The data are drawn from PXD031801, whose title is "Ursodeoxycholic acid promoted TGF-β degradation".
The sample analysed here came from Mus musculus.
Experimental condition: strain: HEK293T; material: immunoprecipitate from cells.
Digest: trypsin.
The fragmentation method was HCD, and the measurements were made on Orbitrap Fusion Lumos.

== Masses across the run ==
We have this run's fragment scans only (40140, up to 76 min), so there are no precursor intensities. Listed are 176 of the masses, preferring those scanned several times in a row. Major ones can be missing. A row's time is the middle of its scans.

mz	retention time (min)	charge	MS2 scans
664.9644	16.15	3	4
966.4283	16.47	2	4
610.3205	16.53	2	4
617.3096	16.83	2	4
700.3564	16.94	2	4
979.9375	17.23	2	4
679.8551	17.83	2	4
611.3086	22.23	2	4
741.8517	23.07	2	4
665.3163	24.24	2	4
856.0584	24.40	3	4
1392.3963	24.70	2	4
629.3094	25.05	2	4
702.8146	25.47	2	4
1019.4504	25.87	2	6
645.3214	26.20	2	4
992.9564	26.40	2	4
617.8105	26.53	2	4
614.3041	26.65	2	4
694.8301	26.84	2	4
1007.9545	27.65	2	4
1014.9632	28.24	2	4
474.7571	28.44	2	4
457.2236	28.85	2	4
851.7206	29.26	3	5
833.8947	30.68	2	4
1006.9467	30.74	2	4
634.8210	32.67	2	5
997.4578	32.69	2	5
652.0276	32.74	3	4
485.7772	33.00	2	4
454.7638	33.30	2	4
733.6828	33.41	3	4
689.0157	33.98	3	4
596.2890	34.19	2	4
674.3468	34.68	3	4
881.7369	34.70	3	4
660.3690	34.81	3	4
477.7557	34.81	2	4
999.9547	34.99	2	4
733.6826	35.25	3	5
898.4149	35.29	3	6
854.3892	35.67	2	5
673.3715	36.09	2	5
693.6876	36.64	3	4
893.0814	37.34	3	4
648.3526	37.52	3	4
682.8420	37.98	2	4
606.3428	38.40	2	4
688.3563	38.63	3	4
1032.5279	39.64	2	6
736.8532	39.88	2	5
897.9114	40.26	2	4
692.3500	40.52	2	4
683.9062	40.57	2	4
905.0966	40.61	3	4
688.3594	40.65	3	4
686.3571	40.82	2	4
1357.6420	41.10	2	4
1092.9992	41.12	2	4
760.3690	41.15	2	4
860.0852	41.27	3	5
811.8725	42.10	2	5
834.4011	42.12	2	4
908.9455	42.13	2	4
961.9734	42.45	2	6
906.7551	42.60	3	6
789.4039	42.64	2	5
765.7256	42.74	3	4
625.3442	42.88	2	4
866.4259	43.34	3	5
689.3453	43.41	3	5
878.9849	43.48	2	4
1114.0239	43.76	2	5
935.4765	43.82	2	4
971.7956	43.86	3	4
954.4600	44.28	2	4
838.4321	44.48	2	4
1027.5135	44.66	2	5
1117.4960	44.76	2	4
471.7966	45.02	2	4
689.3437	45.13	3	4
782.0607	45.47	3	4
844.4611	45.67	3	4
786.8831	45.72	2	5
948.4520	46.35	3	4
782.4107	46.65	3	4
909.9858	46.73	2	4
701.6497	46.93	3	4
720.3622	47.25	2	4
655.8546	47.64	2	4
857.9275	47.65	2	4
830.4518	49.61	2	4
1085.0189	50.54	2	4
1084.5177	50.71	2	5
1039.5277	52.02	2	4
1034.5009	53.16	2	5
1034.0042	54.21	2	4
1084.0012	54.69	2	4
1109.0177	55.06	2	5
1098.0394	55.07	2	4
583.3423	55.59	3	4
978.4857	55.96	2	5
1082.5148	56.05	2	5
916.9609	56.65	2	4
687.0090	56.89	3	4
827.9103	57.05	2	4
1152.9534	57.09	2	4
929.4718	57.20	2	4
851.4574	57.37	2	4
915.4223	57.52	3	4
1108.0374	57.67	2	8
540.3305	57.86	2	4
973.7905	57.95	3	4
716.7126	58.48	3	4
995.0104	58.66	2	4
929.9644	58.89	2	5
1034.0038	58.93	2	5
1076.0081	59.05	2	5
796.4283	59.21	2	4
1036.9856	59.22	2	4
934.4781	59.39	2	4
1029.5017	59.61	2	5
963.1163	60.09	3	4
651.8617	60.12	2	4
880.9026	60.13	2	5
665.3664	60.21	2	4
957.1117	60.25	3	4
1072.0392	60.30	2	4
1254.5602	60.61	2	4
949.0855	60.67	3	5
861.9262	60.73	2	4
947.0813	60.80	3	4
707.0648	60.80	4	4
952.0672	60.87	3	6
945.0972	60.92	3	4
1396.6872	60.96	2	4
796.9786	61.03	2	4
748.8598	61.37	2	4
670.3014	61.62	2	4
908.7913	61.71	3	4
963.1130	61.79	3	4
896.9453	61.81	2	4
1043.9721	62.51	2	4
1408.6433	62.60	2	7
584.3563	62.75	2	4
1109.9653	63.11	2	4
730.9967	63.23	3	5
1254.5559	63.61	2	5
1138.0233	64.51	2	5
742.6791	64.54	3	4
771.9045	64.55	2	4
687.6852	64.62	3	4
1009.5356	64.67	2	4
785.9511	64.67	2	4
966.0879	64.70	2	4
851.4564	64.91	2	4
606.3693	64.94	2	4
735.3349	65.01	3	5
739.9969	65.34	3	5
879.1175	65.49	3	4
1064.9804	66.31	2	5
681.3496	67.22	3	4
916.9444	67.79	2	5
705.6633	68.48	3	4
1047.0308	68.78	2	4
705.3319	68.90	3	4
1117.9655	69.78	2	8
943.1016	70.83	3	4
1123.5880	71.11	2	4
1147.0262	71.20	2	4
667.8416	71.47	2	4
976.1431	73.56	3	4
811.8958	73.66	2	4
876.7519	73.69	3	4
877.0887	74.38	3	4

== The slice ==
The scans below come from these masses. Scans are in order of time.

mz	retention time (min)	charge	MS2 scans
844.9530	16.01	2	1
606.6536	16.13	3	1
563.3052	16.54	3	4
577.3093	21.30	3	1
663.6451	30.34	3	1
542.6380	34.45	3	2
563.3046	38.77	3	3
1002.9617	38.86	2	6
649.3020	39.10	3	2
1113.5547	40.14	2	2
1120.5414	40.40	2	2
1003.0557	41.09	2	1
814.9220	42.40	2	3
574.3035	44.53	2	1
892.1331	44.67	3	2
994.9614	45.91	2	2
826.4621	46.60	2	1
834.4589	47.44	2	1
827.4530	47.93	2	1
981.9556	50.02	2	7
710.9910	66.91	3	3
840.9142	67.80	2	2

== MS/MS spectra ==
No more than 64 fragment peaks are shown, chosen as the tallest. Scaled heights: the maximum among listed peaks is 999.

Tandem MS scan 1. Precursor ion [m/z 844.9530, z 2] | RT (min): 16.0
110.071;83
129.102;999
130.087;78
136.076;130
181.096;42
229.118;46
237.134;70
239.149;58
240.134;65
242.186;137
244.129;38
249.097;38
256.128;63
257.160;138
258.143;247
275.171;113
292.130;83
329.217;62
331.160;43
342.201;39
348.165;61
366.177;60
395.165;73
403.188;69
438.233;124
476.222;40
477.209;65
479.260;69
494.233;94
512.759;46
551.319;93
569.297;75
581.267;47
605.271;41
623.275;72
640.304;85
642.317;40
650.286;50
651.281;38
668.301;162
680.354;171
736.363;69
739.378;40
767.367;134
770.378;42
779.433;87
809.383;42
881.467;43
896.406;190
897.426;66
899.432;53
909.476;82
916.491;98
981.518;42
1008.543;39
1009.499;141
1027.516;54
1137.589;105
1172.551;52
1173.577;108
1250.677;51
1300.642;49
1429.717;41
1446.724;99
Annotation:
  275.171 y2
  438.233 y3
  551.319 y4
  680.354 y5
  779.433 y6
  916.491 y7
  1173.577 y9
  1446.724 y12
  242.186 b2
  329.217 b3
  909.476 b8
  1008.543 b9
  1137.589 b10
  569.297 b10^2+
  1250.677 b11
  129.102 y1-H2O
  130.087 y1-NH3
  257.160 y2-H2O
  258.143 y2-NH3
  1027.516 y8-NH3
  342.201 VEL internal
  348.165 HVE-H2O internal
  366.177 HVE internal
  395.165 EQH internal
  479.260 HVEL internal
  494.233 VEQH internal
  110.071 immonium H
  136.076 immonium Y
Peptide: LKSSVEQHVELYQK as its M+1 isotope
Match probability: 0.99
Other candidates: none close

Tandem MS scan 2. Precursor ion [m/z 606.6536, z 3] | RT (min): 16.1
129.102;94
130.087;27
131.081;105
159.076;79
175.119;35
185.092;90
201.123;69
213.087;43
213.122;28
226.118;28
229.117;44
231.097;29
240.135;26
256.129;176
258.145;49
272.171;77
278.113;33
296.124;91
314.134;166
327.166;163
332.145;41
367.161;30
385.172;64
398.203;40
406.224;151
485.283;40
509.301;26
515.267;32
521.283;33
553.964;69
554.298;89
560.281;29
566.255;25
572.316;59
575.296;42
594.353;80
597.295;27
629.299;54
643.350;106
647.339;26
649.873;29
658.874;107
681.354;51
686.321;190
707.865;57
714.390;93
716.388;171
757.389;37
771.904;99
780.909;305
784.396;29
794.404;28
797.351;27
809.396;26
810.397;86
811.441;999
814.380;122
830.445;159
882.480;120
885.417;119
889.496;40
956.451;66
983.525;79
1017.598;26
Annotation:
  889.496 y8
  1017.598 y9
  509.301 y9^2+
  594.353 y11^2+
  658.874 y12^2+
  716.388 y13^2+
  780.909 y14^2+
  830.445 y15^2+
  553.964 y15^3+
  159.076 b2
  258.145 b3
  129.102 y1-H2O
  130.087 y1-NH3
  649.873 y12-H2O^2+
  771.904 y14-H2O^2+
  240.135 b3-H2O
  131.081 a2
  554.298 y15^3+ iso1
Peptide: SAVEDEGLKGK[+42.0470]LSEADK
Match probability: 0.20
Other candidates: SAVEDEGLKGK[+42.0470]ISEADK (0.20); other (0.60)
The I/L forms fit the peaks equally well.

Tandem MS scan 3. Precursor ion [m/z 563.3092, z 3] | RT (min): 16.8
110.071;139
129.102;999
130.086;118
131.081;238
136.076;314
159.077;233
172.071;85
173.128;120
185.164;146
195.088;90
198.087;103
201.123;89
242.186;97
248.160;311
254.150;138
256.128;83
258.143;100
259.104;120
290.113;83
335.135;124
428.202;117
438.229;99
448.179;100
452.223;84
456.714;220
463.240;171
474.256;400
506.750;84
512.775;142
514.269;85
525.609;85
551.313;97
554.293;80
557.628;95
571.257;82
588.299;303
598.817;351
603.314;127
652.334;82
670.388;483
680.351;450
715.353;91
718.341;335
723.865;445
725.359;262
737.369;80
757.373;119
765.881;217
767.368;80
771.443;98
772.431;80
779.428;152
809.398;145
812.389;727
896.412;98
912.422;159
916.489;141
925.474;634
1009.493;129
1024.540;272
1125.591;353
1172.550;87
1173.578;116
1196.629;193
Annotation:
  438.229 y3
  551.313 y4
  680.351 y5
  779.428 y6
  916.489 y7
  1173.578 y9
  723.865 y12^2+
  525.609 y13^3+
  242.186 b2
  772.431 b7
  129.102 y1-H2O
  130.086 y1-NH3
  258.143 y2-NH3
  514.269 y8-NH3^2+
  715.353 y12-NH3^2+
  557.628 parent-NH3^3+
  110.071 immonium H
  136.076 immonium Y
Peptide: LKSSVEQHVELYQK
Match probability: 0.90
Other candidates: none close

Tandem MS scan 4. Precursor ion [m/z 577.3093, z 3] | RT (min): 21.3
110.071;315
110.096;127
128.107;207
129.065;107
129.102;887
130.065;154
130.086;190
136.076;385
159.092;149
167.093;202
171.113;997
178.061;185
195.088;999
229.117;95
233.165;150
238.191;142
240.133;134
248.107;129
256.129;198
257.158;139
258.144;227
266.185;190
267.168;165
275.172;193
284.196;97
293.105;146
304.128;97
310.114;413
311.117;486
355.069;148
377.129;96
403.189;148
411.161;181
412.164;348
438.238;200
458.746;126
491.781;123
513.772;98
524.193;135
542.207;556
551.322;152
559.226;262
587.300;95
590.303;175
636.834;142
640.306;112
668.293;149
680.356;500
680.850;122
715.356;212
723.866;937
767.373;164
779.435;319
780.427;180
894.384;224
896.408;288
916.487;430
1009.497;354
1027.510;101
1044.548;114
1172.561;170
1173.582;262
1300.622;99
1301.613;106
Annotation:
  275.172 y2
  438.238 y3
  551.322 y4
  680.356 y5
  779.435 y6
  916.487 y7
  458.746 y7^2+
  1044.548 y8
  1173.582 y9
  587.300 y9^2+
  636.834 y10^2+
  723.866 y12^2+
  284.196 b2
  590.303 b10^2+
  129.102 y1-H2O
  130.086 y1-NH3
  258.144 y2-NH3
  1027.510 y8-NH3
  513.772 y8-H2O^2+
  715.356 y12-NH3^2+
  266.185 b2-H2O
  267.168 b2-NH3
  128.107 a1
  110.071 immonium H
  136.076 immonium Y
Peptide: [+42.0106]-LKSSVEQHVELYQK
Match probability: 0.45
Other candidates: LK[+42.0106]SSVEQHVELYQK (0.40)
These differ only in where the modification sits.

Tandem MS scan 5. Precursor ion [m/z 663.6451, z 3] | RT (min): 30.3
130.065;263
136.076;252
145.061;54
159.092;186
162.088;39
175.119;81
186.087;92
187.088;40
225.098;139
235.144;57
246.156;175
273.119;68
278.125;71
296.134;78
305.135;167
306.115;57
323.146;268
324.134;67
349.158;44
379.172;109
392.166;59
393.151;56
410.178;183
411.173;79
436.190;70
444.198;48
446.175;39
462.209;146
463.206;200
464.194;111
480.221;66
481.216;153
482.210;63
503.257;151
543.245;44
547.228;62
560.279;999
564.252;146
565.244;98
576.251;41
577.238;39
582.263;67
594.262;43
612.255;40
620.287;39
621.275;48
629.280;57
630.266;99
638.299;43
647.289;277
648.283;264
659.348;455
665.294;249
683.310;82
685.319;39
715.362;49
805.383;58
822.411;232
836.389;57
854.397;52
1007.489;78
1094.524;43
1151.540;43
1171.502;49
Annotation: none
Peptide: unknown

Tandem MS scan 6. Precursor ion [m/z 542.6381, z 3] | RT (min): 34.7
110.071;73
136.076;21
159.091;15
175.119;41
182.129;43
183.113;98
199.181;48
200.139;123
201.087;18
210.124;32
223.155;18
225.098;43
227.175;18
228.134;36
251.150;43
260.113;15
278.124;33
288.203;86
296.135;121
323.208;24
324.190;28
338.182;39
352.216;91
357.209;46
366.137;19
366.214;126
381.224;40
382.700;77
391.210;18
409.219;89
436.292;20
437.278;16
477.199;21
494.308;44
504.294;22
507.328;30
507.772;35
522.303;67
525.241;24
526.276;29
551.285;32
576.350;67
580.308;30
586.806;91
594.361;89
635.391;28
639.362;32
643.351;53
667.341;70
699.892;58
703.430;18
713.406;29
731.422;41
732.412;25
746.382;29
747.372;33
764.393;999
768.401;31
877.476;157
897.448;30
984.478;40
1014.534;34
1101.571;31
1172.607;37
Annotation:
  175.119 y1
  288.203 y2
  580.308 y4
  667.341 y5
  764.393 y6
  382.700 y6^2+
  877.476 y7
  1014.534 y8
  507.772 y8^2+
  1101.571 y9
  551.285 y9^2+
  1172.607 y10
  586.806 y10^2+
  643.351 y11^2+
  699.892 y12^2+
  228.134 b2
  746.382 y6-H2O
  747.372 y6-NH3
  210.124 b2-H2O
  323.208 b3-H2O
  324.190 b3-NH3
  436.292 b4-H2O
  437.278 b4-NH3
  507.328 b5-H2O
  594.361 b6-H2O
  731.422 b7-H2O
  366.214 b7-H2O^2+
  200.139 a2
  199.181 LI-CO internal
  223.155 HL-CO internal
  225.098 SH internal
  227.175 LI internal
  251.150 HL internal
  278.124 ASH-H2O internal
  296.135 ASH internal
  338.182 SHL internal
  409.219 IASH internal
  477.199 PSYE internal
  110.071 immonium H
  136.076 immonium Y
Peptide: QVLIASHLPSYELR
Match probability: 0.99
Other candidates: none close

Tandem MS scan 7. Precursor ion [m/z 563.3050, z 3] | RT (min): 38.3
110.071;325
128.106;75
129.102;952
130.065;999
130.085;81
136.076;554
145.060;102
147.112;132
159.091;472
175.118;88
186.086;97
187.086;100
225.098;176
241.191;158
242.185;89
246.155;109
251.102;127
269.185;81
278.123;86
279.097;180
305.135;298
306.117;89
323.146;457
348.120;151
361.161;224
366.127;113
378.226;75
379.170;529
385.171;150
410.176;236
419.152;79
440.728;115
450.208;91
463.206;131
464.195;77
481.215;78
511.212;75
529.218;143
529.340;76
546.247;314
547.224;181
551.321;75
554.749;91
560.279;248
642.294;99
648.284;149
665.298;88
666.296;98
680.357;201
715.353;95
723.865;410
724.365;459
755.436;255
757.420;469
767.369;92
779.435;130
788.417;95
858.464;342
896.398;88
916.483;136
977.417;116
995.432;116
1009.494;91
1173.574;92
Same precursor as scan 3, but 22 min later. Shared peaks include scan 3's b2, y4, y5, y6, y7, y9 and y12^2+.
Annotation:
  147.112 y1
  551.321 y4
  680.357 y5
  779.435 y6
  916.483 y7
  1173.574 y9
  723.865 y12^2+
  242.185 b2
  129.102 y1-H2O
  130.085 y1-NH3
  715.353 y12-NH3^2+
  110.071 immonium H
  136.076 immonium Y
  724.365 y12^2+ iso1
Peptide: LKSSVEQHVELYQK
Match probability: 0.99
Other candidates: none close

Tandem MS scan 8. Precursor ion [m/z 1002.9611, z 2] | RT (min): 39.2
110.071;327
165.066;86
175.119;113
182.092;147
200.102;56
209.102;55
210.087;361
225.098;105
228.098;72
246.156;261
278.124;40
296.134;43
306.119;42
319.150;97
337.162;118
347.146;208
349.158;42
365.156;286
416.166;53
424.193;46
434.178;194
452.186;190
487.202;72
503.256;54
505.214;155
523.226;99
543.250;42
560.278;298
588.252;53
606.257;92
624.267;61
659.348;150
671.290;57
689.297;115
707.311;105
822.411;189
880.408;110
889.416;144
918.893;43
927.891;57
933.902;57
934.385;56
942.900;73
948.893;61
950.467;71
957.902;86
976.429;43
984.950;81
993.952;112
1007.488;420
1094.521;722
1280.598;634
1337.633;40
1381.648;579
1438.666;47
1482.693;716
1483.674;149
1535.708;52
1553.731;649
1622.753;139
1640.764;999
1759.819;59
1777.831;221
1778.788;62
Annotation:
  175.119 y1
  246.156 y2
  503.256 y5
  560.278 y6
  659.348 y7
  822.411 y8
  950.467 y9
  1007.488 y10
  1094.521 y11
  1280.598 y12
  1381.648 y13
  1482.693 y14
  1553.731 y15
  1640.764 y16
  1777.831 y17
  889.416 y17^2+
  228.098 b2
  365.156 b3
  452.186 b4
  523.226 b5
  624.267 b6
  543.250 y6-NH3
  1535.708 y15-H2O
  1622.753 y16-H2O
  1759.819 y17-H2O
  880.408 y17-H2O^2+
  210.087 b2-H2O
  347.146 b3-H2O
  434.178 b4-H2O
  505.214 b5-H2O
  606.257 b6-H2O
  707.311 b7-H2O
  200.102 a2
  337.162 a3
  424.193 a4
  993.952 parent-H2O^2+
  209.102 AH internal
  225.098 HS internal
  278.124 AHS-H2O internal
  296.134 AHS internal
  110.071 immonium H
Peptide: [+42.0106]-NAHSATTWSGQYVGGAEAR
Match probability: 0.90
Other candidates: none close

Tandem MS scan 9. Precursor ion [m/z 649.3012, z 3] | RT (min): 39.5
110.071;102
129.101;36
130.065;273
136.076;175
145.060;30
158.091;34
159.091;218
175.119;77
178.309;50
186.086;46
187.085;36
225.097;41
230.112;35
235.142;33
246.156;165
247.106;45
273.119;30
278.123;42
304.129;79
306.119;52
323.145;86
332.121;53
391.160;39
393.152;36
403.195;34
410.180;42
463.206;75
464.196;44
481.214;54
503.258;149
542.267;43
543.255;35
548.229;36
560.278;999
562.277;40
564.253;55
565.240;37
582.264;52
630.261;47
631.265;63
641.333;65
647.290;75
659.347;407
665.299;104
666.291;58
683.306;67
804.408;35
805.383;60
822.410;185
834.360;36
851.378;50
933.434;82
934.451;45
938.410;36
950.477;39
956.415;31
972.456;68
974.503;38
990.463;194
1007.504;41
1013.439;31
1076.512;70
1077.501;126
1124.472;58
Against scan 8, this peptide measures about 59.03 Da lighter. Recurring here: scan 8's y1, y2, y5, y6, y7 and y8.
Annotation:
  175.119 y1
  246.156 y2
  503.258 y5
  560.278 y6
  659.347 y7
  822.410 y8
  933.434 y9
  990.463 y10
  1077.501 y11
  186.086 b2
  323.145 b3
  410.180 b4
  481.214 b5
  582.264 b6
  683.306 b7
  956.415 b9
  1013.439 b10
  1124.472 b11
  542.267 y6-H2O
  543.255 y6-NH3
  641.333 y7-H2O
  804.408 y8-H2O
  805.383 y8-NH3
  403.195 y8-NH3^2+
  972.456 y10-H2O
  306.119 b3-NH3
  393.152 b4-NH3
  463.206 b5-H2O
  564.253 b6-H2O
  565.240 b6-NH3
  665.299 b7-H2O
  666.291 b7-NH3
  851.378 b8-H2O
  938.410 b9-H2O
  158.091 a2
  145.060 SG internal
  225.097 HS internal
  332.121 GQ[-17.0265]Y internal
  110.071 immonium H
  136.076 immonium Y
  159.091 immonium W
Peptide: NAHSATTWSGQ[-17.0265]YVGGAEAR
Match probability: 0.75
Other candidates: other (0.25)

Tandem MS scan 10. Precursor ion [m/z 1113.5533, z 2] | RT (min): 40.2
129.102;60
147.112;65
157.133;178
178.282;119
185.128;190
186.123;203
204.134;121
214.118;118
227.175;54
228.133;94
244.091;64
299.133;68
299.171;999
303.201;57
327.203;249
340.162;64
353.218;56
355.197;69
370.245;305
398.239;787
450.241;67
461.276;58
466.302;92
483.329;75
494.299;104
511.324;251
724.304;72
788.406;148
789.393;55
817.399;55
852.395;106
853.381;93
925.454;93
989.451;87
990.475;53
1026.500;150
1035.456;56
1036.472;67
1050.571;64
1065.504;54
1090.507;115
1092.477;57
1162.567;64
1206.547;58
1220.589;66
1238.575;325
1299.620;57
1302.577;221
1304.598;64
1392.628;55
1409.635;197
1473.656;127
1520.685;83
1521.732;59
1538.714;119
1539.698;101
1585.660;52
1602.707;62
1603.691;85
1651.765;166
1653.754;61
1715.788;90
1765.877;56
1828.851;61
Annotation:
  147.112 y1
  204.134 y2
  303.201 y3
  450.241 y4
  852.395 y7
  989.451 y8
  1090.507 y9
  1302.577 y11
  1473.656 y13
  1602.707 y14
  1715.788 y15
  1828.851 y16
  185.128 b2
  299.171 b3
  398.239 b4
  511.324 b5
  129.102 y1-H2O
  186.123 y2-H2O
  925.454 y8-CH4SO
  1026.500 y9-CH4SO
  1238.575 y11-CH4SO
  1409.635 y13-CH4SO
  1585.660 y14-NH3
  1651.765 y15-CH4SO
  494.299 b5-NH3
  157.133 a2
  370.245 a4
  483.329 a5
  214.118 NV internal
  227.175 LL internal
  228.133 IN internal
  327.203 INV internal
  724.304 PDTHSW internal
Peptide: AINVLLEGNPDTHSWEM[+15.9949]VGK
Match probability: 0.90
Other candidates: none close

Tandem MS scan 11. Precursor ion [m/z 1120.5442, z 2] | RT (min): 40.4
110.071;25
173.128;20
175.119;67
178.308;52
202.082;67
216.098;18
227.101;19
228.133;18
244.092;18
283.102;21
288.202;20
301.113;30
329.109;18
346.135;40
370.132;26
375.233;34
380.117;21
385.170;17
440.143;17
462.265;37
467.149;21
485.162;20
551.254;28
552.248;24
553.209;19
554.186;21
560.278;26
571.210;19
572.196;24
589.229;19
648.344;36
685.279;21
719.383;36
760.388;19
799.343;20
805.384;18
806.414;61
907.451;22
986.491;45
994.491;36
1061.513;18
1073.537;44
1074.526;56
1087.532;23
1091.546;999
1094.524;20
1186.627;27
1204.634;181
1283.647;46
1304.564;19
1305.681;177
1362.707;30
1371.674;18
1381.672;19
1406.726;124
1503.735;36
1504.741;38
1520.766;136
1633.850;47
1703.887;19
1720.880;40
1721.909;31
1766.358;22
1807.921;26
Annotation:
  175.119 y1
  288.202 y2
  375.233 y3
  462.265 y4
  648.344 y5
  719.383 y6
  806.414 y7
  994.491 y9
  1091.546 y10
  1204.634 y11
  1305.681 y12
  1406.726 y13
  1520.766 y14
  1633.850 y15
  1720.880 y16
  1807.921 y17
  202.082 b2
  346.135 b4
  1073.537 y10-H2O
  1074.526 y10-NH3
  1186.627 y11-H2O
  1503.735 y14-NH3
  329.109 b4-NH3
  216.098 NT internal
  228.133 LN internal
  1504.741 y14-NH3 iso1
Peptide: NSGSSSSLNTTLPSTSAWSSIR
Match probability: 0.99
Other candidates: none close

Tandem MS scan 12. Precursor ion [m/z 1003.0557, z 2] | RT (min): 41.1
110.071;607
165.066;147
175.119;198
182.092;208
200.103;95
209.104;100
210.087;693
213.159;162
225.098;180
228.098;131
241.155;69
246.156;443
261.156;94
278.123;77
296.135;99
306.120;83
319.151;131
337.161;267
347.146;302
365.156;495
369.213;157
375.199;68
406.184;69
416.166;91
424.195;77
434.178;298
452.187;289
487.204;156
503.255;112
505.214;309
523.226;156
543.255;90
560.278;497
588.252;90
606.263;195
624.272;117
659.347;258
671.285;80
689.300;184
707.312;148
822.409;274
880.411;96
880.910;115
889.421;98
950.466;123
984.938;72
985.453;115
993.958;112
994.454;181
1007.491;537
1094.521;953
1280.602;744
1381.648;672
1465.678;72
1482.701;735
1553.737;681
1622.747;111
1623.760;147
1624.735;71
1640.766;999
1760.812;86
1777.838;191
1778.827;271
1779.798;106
Annotation:
  175.119 y1
  246.156 y2
  110.071 immonium H
Peptide: HGRRLGAVPLPYGAGAWAR
Match probability: 0.55
Other candidates: other (0.45)

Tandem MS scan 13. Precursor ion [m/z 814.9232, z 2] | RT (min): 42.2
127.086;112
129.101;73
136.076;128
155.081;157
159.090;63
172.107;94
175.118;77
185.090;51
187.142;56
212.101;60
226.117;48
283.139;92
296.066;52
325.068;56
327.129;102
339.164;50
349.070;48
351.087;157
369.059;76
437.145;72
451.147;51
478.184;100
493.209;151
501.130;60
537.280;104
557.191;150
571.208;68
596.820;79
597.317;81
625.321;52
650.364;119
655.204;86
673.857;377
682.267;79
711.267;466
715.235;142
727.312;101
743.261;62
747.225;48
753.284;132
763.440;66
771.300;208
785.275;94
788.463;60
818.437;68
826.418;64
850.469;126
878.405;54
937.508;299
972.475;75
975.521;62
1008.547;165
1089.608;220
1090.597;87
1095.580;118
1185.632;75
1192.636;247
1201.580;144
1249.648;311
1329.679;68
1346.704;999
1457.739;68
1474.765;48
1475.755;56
Annotation:
  175.118 y1
  537.280 y4
  650.364 y5
  763.440 y6
  850.469 y7
  937.508 y8
  1008.547 y9
  1095.580 y10
  1192.636 y11
  596.820 y11^2+
  1249.648 y12
  625.321 y12^2+
  1346.704 y13
  673.857 y13^2+
  1474.765 y14
  155.081 b2
  283.139 b3
  1329.679 y13-NH3
  1457.739 y14-NH3
  127.086 a2
  185.090 PS internal
  226.117 PQ internal
  339.164 PGPS internal
  597.317 y11^2+ iso1
Peptide: GPQPGPSASSLLSQFR
Match probability: 0.99
Other candidates: none close

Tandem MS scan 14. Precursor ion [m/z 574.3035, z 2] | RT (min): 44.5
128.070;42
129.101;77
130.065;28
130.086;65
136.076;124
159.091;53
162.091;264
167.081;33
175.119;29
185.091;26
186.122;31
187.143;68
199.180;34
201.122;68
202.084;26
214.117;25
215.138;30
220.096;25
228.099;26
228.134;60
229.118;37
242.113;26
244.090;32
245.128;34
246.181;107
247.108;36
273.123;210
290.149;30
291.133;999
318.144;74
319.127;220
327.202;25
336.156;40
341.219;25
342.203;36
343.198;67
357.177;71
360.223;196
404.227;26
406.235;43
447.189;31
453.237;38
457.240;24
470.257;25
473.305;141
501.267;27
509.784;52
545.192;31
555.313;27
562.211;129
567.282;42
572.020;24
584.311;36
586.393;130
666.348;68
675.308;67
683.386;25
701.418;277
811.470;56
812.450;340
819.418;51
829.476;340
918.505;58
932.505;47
Annotation:
  246.181 y2
  360.223 y3
  473.305 y4
  586.393 y5
  701.418 y6
  829.476 y7
  319.127 b2
  447.189 b3
  562.211 b4
  675.308 b5
  129.101 y1-H2O
  130.086 y1-NH3
  343.198 y3-NH3
  342.203 y6-H2O^2+
  811.470 y7-H2O
  812.450 y7-NH3
  406.235 y7-H2O^2+
  545.192 b4-NH3
  128.070 a1
  291.133 a2
  186.122 NV-CO internal
  201.122 DL-CO internal
  214.117 NV internal
  228.134 LN internal
  229.118 DL internal
  244.090 QD internal
  327.202 LNV internal
  341.219 LLN internal
  357.177 QDL internal
  470.257 QDLL internal
  136.076 immonium Y
Peptide: [+26.0157]-EYQDLLNVK
Match probability: 0.90
Other candidates: none close

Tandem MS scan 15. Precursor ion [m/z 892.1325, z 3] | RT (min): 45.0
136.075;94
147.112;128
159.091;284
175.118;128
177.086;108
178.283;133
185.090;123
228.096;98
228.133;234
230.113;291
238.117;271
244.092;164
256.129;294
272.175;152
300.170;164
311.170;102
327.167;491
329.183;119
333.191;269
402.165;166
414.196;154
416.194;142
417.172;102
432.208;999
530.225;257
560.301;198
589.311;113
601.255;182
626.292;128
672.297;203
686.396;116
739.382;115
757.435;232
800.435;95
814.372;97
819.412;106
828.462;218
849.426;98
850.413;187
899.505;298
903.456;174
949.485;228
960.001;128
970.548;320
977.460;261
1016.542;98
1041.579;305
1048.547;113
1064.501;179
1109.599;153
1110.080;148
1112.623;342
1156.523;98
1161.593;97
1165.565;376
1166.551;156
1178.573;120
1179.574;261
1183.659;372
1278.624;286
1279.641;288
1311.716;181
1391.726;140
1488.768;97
Annotation:
  147.112 y1
  333.191 y2
  589.311 y5
  819.412 y7
  977.460 y9
  1064.501 y10
  1165.565 y11
  1278.624 y12
  1391.726 y13
  414.196 b5
  1279.641 y24-NH3^2+
  311.170 INT-H2O internal
  329.183 INT internal
  416.194 TQW internal
  159.091 immonium W
Peptide: VGGAEARINTQWLLTSGTTEANAWK
Match probability: 0.90
Other candidates: none close

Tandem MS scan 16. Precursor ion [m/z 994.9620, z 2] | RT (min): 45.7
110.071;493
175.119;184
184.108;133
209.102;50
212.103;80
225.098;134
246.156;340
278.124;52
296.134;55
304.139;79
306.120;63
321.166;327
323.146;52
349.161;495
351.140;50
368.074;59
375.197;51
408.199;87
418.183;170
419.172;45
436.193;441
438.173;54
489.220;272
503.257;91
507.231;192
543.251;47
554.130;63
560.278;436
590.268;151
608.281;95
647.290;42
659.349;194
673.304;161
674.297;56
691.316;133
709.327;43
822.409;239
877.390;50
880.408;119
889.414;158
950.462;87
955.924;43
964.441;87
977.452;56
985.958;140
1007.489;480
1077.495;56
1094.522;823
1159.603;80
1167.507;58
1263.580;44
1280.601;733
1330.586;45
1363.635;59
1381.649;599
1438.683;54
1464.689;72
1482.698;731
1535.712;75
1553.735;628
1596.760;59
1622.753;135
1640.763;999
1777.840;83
Compared with scan 8, this peptide measures about 16.00 Da lighter. The peaks in common include scan 8's y10, y11, y12, y13, y14, y15, y16 and y17^2+. Moved by the same mass: scan 8's b2 to 212.103, b3 to 349.161, b4 to 436.193, b5 to 507.231, b6 to 608.281.
Annotation:
  175.119 y1
  246.156 y2
  375.197 y3
  503.257 y5
  560.278 y6
  659.349 y7
  822.409 y8
  950.462 y9
  1007.489 y10
  1094.522 y11
  1280.601 y12
  1381.649 y13
  1482.698 y14
  1553.735 y15
  1640.763 y16
  889.414 y17^2+
  212.103 b2
  349.161 b3
  436.193 b4
  507.231 b5
  608.281 b6
  709.327 b7
  1167.507 b11
  1330.586 b12
  543.251 y6-NH3
  1077.495 y11-NH3
  1263.580 y12-NH3
  1363.635 y13-H2O
  1464.689 y14-H2O
  1535.712 y15-H2O
  1622.753 y16-H2O
  880.408 y17-H2O^2+
  418.183 b4-H2O
  419.172 b4-NH3
  489.220 b5-H2O
  590.268 b6-H2O
  877.390 b8-H2O
  184.108 a2
  321.166 a3
  408.199 a4
  985.958 parent-H2O^2+
  209.102 AH internal
  225.098 HS internal
  278.124 AHS-H2O internal
  296.134 AHS internal
  110.071 immonium H
Peptide: [+26.0157]-NAHSATTWSGQYVGGAEAR
Match probability: 0.90
Other candidates: none close

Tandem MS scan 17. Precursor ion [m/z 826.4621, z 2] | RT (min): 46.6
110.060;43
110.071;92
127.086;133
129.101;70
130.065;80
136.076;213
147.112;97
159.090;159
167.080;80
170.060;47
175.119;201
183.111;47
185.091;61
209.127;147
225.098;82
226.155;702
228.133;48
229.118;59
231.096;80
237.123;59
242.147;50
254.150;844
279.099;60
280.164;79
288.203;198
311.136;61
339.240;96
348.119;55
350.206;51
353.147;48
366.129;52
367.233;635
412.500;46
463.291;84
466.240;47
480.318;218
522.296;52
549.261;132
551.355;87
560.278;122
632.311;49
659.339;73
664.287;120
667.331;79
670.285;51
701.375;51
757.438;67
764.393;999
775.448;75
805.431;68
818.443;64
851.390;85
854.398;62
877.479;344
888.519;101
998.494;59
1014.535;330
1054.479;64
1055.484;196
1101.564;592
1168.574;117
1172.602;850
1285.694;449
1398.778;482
Compared with scan 6, this peptide measures about 26.02 Da heavier. Recurring here: that scan's y1, y2, y5, y6, y7, y8, y9 and y10. Moved by the same mass: scan 6's b2 to 254.150.
Annotation:
  175.119 y1
  288.203 y2
  667.331 y5
  764.393 y6
  877.479 y7
  1014.535 y8
  1101.564 y9
  1172.602 y10
  1285.694 y11
  1398.778 y12
  254.150 b2
  367.233 b3
  480.318 b4
  551.355 b5
  775.448 b7
  888.519 b8
  237.123 b2-NH3
  350.206 b3-NH3
  463.291 b4-NH3
  757.438 b7-H2O
  127.086 a1
  226.155 a2
  339.240 a3
  167.080 PS-H2O internal
  185.091 PS internal
  225.098 SH internal
  110.071 immonium H
  136.076 immonium Y
Peptide: [+26.0157]-QVLIASHLPSYELR
Match probability: 0.80
Other candidates: other (0.20)

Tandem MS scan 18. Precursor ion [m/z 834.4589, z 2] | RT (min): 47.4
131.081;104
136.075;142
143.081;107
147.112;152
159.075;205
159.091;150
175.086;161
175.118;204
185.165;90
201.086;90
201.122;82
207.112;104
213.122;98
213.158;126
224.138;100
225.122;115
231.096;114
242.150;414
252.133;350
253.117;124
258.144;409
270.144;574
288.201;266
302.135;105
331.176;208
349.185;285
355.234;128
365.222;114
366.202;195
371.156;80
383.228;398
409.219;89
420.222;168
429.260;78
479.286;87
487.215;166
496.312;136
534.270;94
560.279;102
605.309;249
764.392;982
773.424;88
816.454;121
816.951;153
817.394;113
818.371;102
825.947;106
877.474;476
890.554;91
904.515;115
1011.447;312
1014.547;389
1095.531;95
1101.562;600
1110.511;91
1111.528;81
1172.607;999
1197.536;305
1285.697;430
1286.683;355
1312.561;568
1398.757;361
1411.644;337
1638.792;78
Annotation: none
Peptide: none found

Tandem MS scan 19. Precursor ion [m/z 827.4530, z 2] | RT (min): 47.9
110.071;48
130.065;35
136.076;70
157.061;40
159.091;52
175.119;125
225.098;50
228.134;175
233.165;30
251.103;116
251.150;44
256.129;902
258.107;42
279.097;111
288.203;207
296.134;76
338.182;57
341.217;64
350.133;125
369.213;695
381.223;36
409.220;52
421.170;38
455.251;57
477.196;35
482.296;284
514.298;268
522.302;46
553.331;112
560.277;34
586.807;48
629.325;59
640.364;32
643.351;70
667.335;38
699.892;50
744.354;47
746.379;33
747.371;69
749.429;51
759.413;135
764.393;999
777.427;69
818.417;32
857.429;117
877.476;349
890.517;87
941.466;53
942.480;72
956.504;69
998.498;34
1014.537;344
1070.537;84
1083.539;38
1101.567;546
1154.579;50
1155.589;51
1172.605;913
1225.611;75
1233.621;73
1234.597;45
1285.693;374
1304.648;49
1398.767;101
Compared with scan 6, the neutral mass is about 28.00 Da heavier. Recurring here: scan 6's y6, y7, y8, y9, y10, y10^2+, y11^2+ and y12^2+. Shifted by that mass: scan 6's b2 to 256.129.
Annotation:
  175.119 y1
  288.203 y2
  667.335 y5
  764.393 y6
  877.476 y7
  1014.537 y8
  1101.567 y9
  1172.605 y10
  586.807 y10^2+
  1285.693 y11
  643.351 y11^2+
  1398.767 y12
  699.892 y12^2+
  749.429 y13^2+
  157.061 b1
  256.129 b2
  369.213 b3
  482.296 b4
  553.331 b5
  640.364 b6
  777.427 b7
  890.517 b8
  746.379 y6-H2O
  747.371 y6-NH3
  1155.589 y10-NH3
  759.413 b7-H2O
  228.134 a2
  341.217 a3
  225.098 SH internal
  251.103 SY internal
  251.150 HL internal
  296.134 ASH internal
  338.182 SHL internal
  409.220 IASH internal
  477.196 PSYE internal
  110.071 immonium H
  136.076 immonium Y
Peptide: [+27.9949]-QVLIASHLPSYELR
Match probability: 0.90
Other candidates: none close

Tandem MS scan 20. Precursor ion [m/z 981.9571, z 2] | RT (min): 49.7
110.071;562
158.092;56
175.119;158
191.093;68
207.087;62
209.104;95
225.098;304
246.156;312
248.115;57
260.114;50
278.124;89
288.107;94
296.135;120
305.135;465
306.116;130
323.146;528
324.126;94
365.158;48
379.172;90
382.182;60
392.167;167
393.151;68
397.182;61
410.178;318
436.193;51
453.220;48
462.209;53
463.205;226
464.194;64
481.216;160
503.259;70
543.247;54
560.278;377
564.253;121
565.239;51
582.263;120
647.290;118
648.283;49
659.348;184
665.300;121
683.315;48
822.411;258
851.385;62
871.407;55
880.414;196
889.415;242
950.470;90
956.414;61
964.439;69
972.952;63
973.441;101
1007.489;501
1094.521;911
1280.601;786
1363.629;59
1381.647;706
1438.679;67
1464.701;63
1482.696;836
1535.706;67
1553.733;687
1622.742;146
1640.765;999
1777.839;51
Against scan 16, this peptide measures about 26.01 Da lighter. The peaks in common include that scan's y10, y11, y12, y13, y14, y15, y16 and y17^2+. Moved by the same mass: that scan's b3 to 323.146, b4 to 410.178, b5 to 481.216, b6 to 582.263, b7 to 683.315.
Annotation:
  175.119 y1
  246.156 y2
  503.259 y5
  560.278 y6
  659.348 y7
  822.411 y8
  950.470 y9
  1007.489 y10
  1094.521 y11
  1280.601 y12
  1381.647 y13
  1482.696 y14
  1553.733 y15
  1640.765 y16
  1777.839 y17
  889.415 y17^2+
  323.146 b3
  410.178 b4
  481.216 b5
  582.263 b6
  683.315 b7
  956.414 b9
  543.247 y6-NH3
  1363.629 y13-H2O
  1622.742 y16-H2O
  880.414 y17-H2O^2+
  305.135 b3-H2O
  306.116 b3-NH3
  392.167 b4-H2O
  393.151 b4-NH3
  463.205 b5-H2O
  564.253 b6-H2O
  565.239 b6-NH3
  665.300 b7-H2O
  851.385 b8-H2O
  158.092 a2
  382.182 a4
  453.220 a5
  972.952 parent-H2O^2+
  973.441 parent-NH3^2+
  207.087 HS-H2O internal
  209.104 AH internal
  225.098 HS internal
  278.124 AHS-H2O internal
  296.135 AHS internal
  397.182 HSAT internal
  110.071 immonium H
Peptide: NAHSATTWSGQYVGGAEAR
Match probability: 0.99
Other candidates: none close

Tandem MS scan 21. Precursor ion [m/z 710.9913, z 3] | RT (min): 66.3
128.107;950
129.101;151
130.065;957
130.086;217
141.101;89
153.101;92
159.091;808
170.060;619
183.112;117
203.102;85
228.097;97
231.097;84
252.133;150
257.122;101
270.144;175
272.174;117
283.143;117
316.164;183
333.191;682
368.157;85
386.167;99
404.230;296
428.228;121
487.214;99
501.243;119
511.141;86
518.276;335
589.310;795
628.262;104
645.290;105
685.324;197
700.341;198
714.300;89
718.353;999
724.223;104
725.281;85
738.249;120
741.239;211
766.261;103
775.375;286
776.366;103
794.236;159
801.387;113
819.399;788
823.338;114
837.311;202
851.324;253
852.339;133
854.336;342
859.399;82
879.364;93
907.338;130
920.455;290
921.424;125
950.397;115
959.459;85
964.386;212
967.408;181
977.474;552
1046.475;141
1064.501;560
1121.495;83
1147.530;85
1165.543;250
Annotation:
  129.101 y1-H2O
  130.086 y1-NH3
  921.424 y8-H2O
  628.262 y10-NH3^2+
  153.101 b2-H2O
  159.091 immonium W
Peptide: LGAGQFGEVWM[+15.9949]GYYNGHTK
Match probability: 0.35
Other candidates: other (0.65)

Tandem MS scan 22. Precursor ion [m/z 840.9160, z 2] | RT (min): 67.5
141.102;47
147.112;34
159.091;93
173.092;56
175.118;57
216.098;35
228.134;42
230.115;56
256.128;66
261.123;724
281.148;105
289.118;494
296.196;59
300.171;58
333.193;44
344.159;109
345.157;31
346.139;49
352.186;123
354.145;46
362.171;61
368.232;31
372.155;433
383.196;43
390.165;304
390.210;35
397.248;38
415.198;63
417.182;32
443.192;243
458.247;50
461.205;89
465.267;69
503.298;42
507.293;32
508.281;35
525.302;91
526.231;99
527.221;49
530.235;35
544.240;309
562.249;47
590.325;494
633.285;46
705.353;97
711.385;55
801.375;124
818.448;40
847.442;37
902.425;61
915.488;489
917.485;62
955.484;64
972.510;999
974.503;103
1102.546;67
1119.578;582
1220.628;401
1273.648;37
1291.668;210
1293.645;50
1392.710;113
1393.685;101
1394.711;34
Annotation:
  175.118 y1
  390.210 y3
  503.298 y4
  590.325 y5
  705.353 y6
  915.488 y8
  458.247 y8^2+
  972.510 y9
  1119.578 y10
  1220.628 y11
  1291.668 y12
  1392.710 y13
  289.118 b2
  390.165 b3
  461.205 b4
  562.249 b5
  955.484 y9-NH3
  1102.546 y10-NH3
  1273.648 y12-H2O
  372.155 b3-H2O
  443.192 b4-H2O
  544.240 b5-H2O
  261.123 a2
  362.171 a3
  173.092 TA internal
  216.098 NT internal
  228.134 LN internal
Peptide: [+26.0157]-DFTATFGPLDSLNTR
Match probability: 0.85
Other candidates: other (0.15)

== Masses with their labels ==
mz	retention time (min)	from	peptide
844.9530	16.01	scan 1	LKSSVEQHVELYQK as its M+1 isotope
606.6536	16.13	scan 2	SAVEDEGLKGK[+42.0470]LSEADK (only a guess)
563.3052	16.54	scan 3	LKSSVEQHVELYQK
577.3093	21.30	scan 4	[+42.0106]-LKSSVEQHVELYQK (site uncertain)
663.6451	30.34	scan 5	no label
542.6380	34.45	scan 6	QVLIASHLPSYELR
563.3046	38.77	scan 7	LKSSVEQHVELYQK
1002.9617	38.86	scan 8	[+42.0106]-NAHSATTWSGQYVGGAEAR
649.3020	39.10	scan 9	NAHSATTWSGQ[-17.0265]YVGGAEAR (uncertain)
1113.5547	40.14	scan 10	AINVLLEGNPDTHSWEM[+15.9949]VGK
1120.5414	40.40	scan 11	NSGSSSSLNTTLPSTSAWSSIR
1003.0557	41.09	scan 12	HGRRLGAVPLPYGAGAWAR (uncertain)
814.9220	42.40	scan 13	GPQPGPSASSLLSQFR
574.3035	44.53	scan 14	[+26.0157]-EYQDLLNVK
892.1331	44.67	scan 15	VGGAEARINTQWLLTSGTTEANAWK
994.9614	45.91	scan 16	[+26.0157]-NAHSATTWSGQYVGGAEAR
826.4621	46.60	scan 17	[+26.0157]-QVLIASHLPSYELR (uncertain)
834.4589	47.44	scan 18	no label
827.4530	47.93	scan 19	[+27.9949]-QVLIASHLPSYELR
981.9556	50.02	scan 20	NAHSATTWSGQYVGGAEAR
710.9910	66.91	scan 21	LGAGQFGEVWM[+15.9949]GYYNGHTK (only a guess)
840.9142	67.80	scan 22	[+26.0157]-DFTATFGPLDSLNTR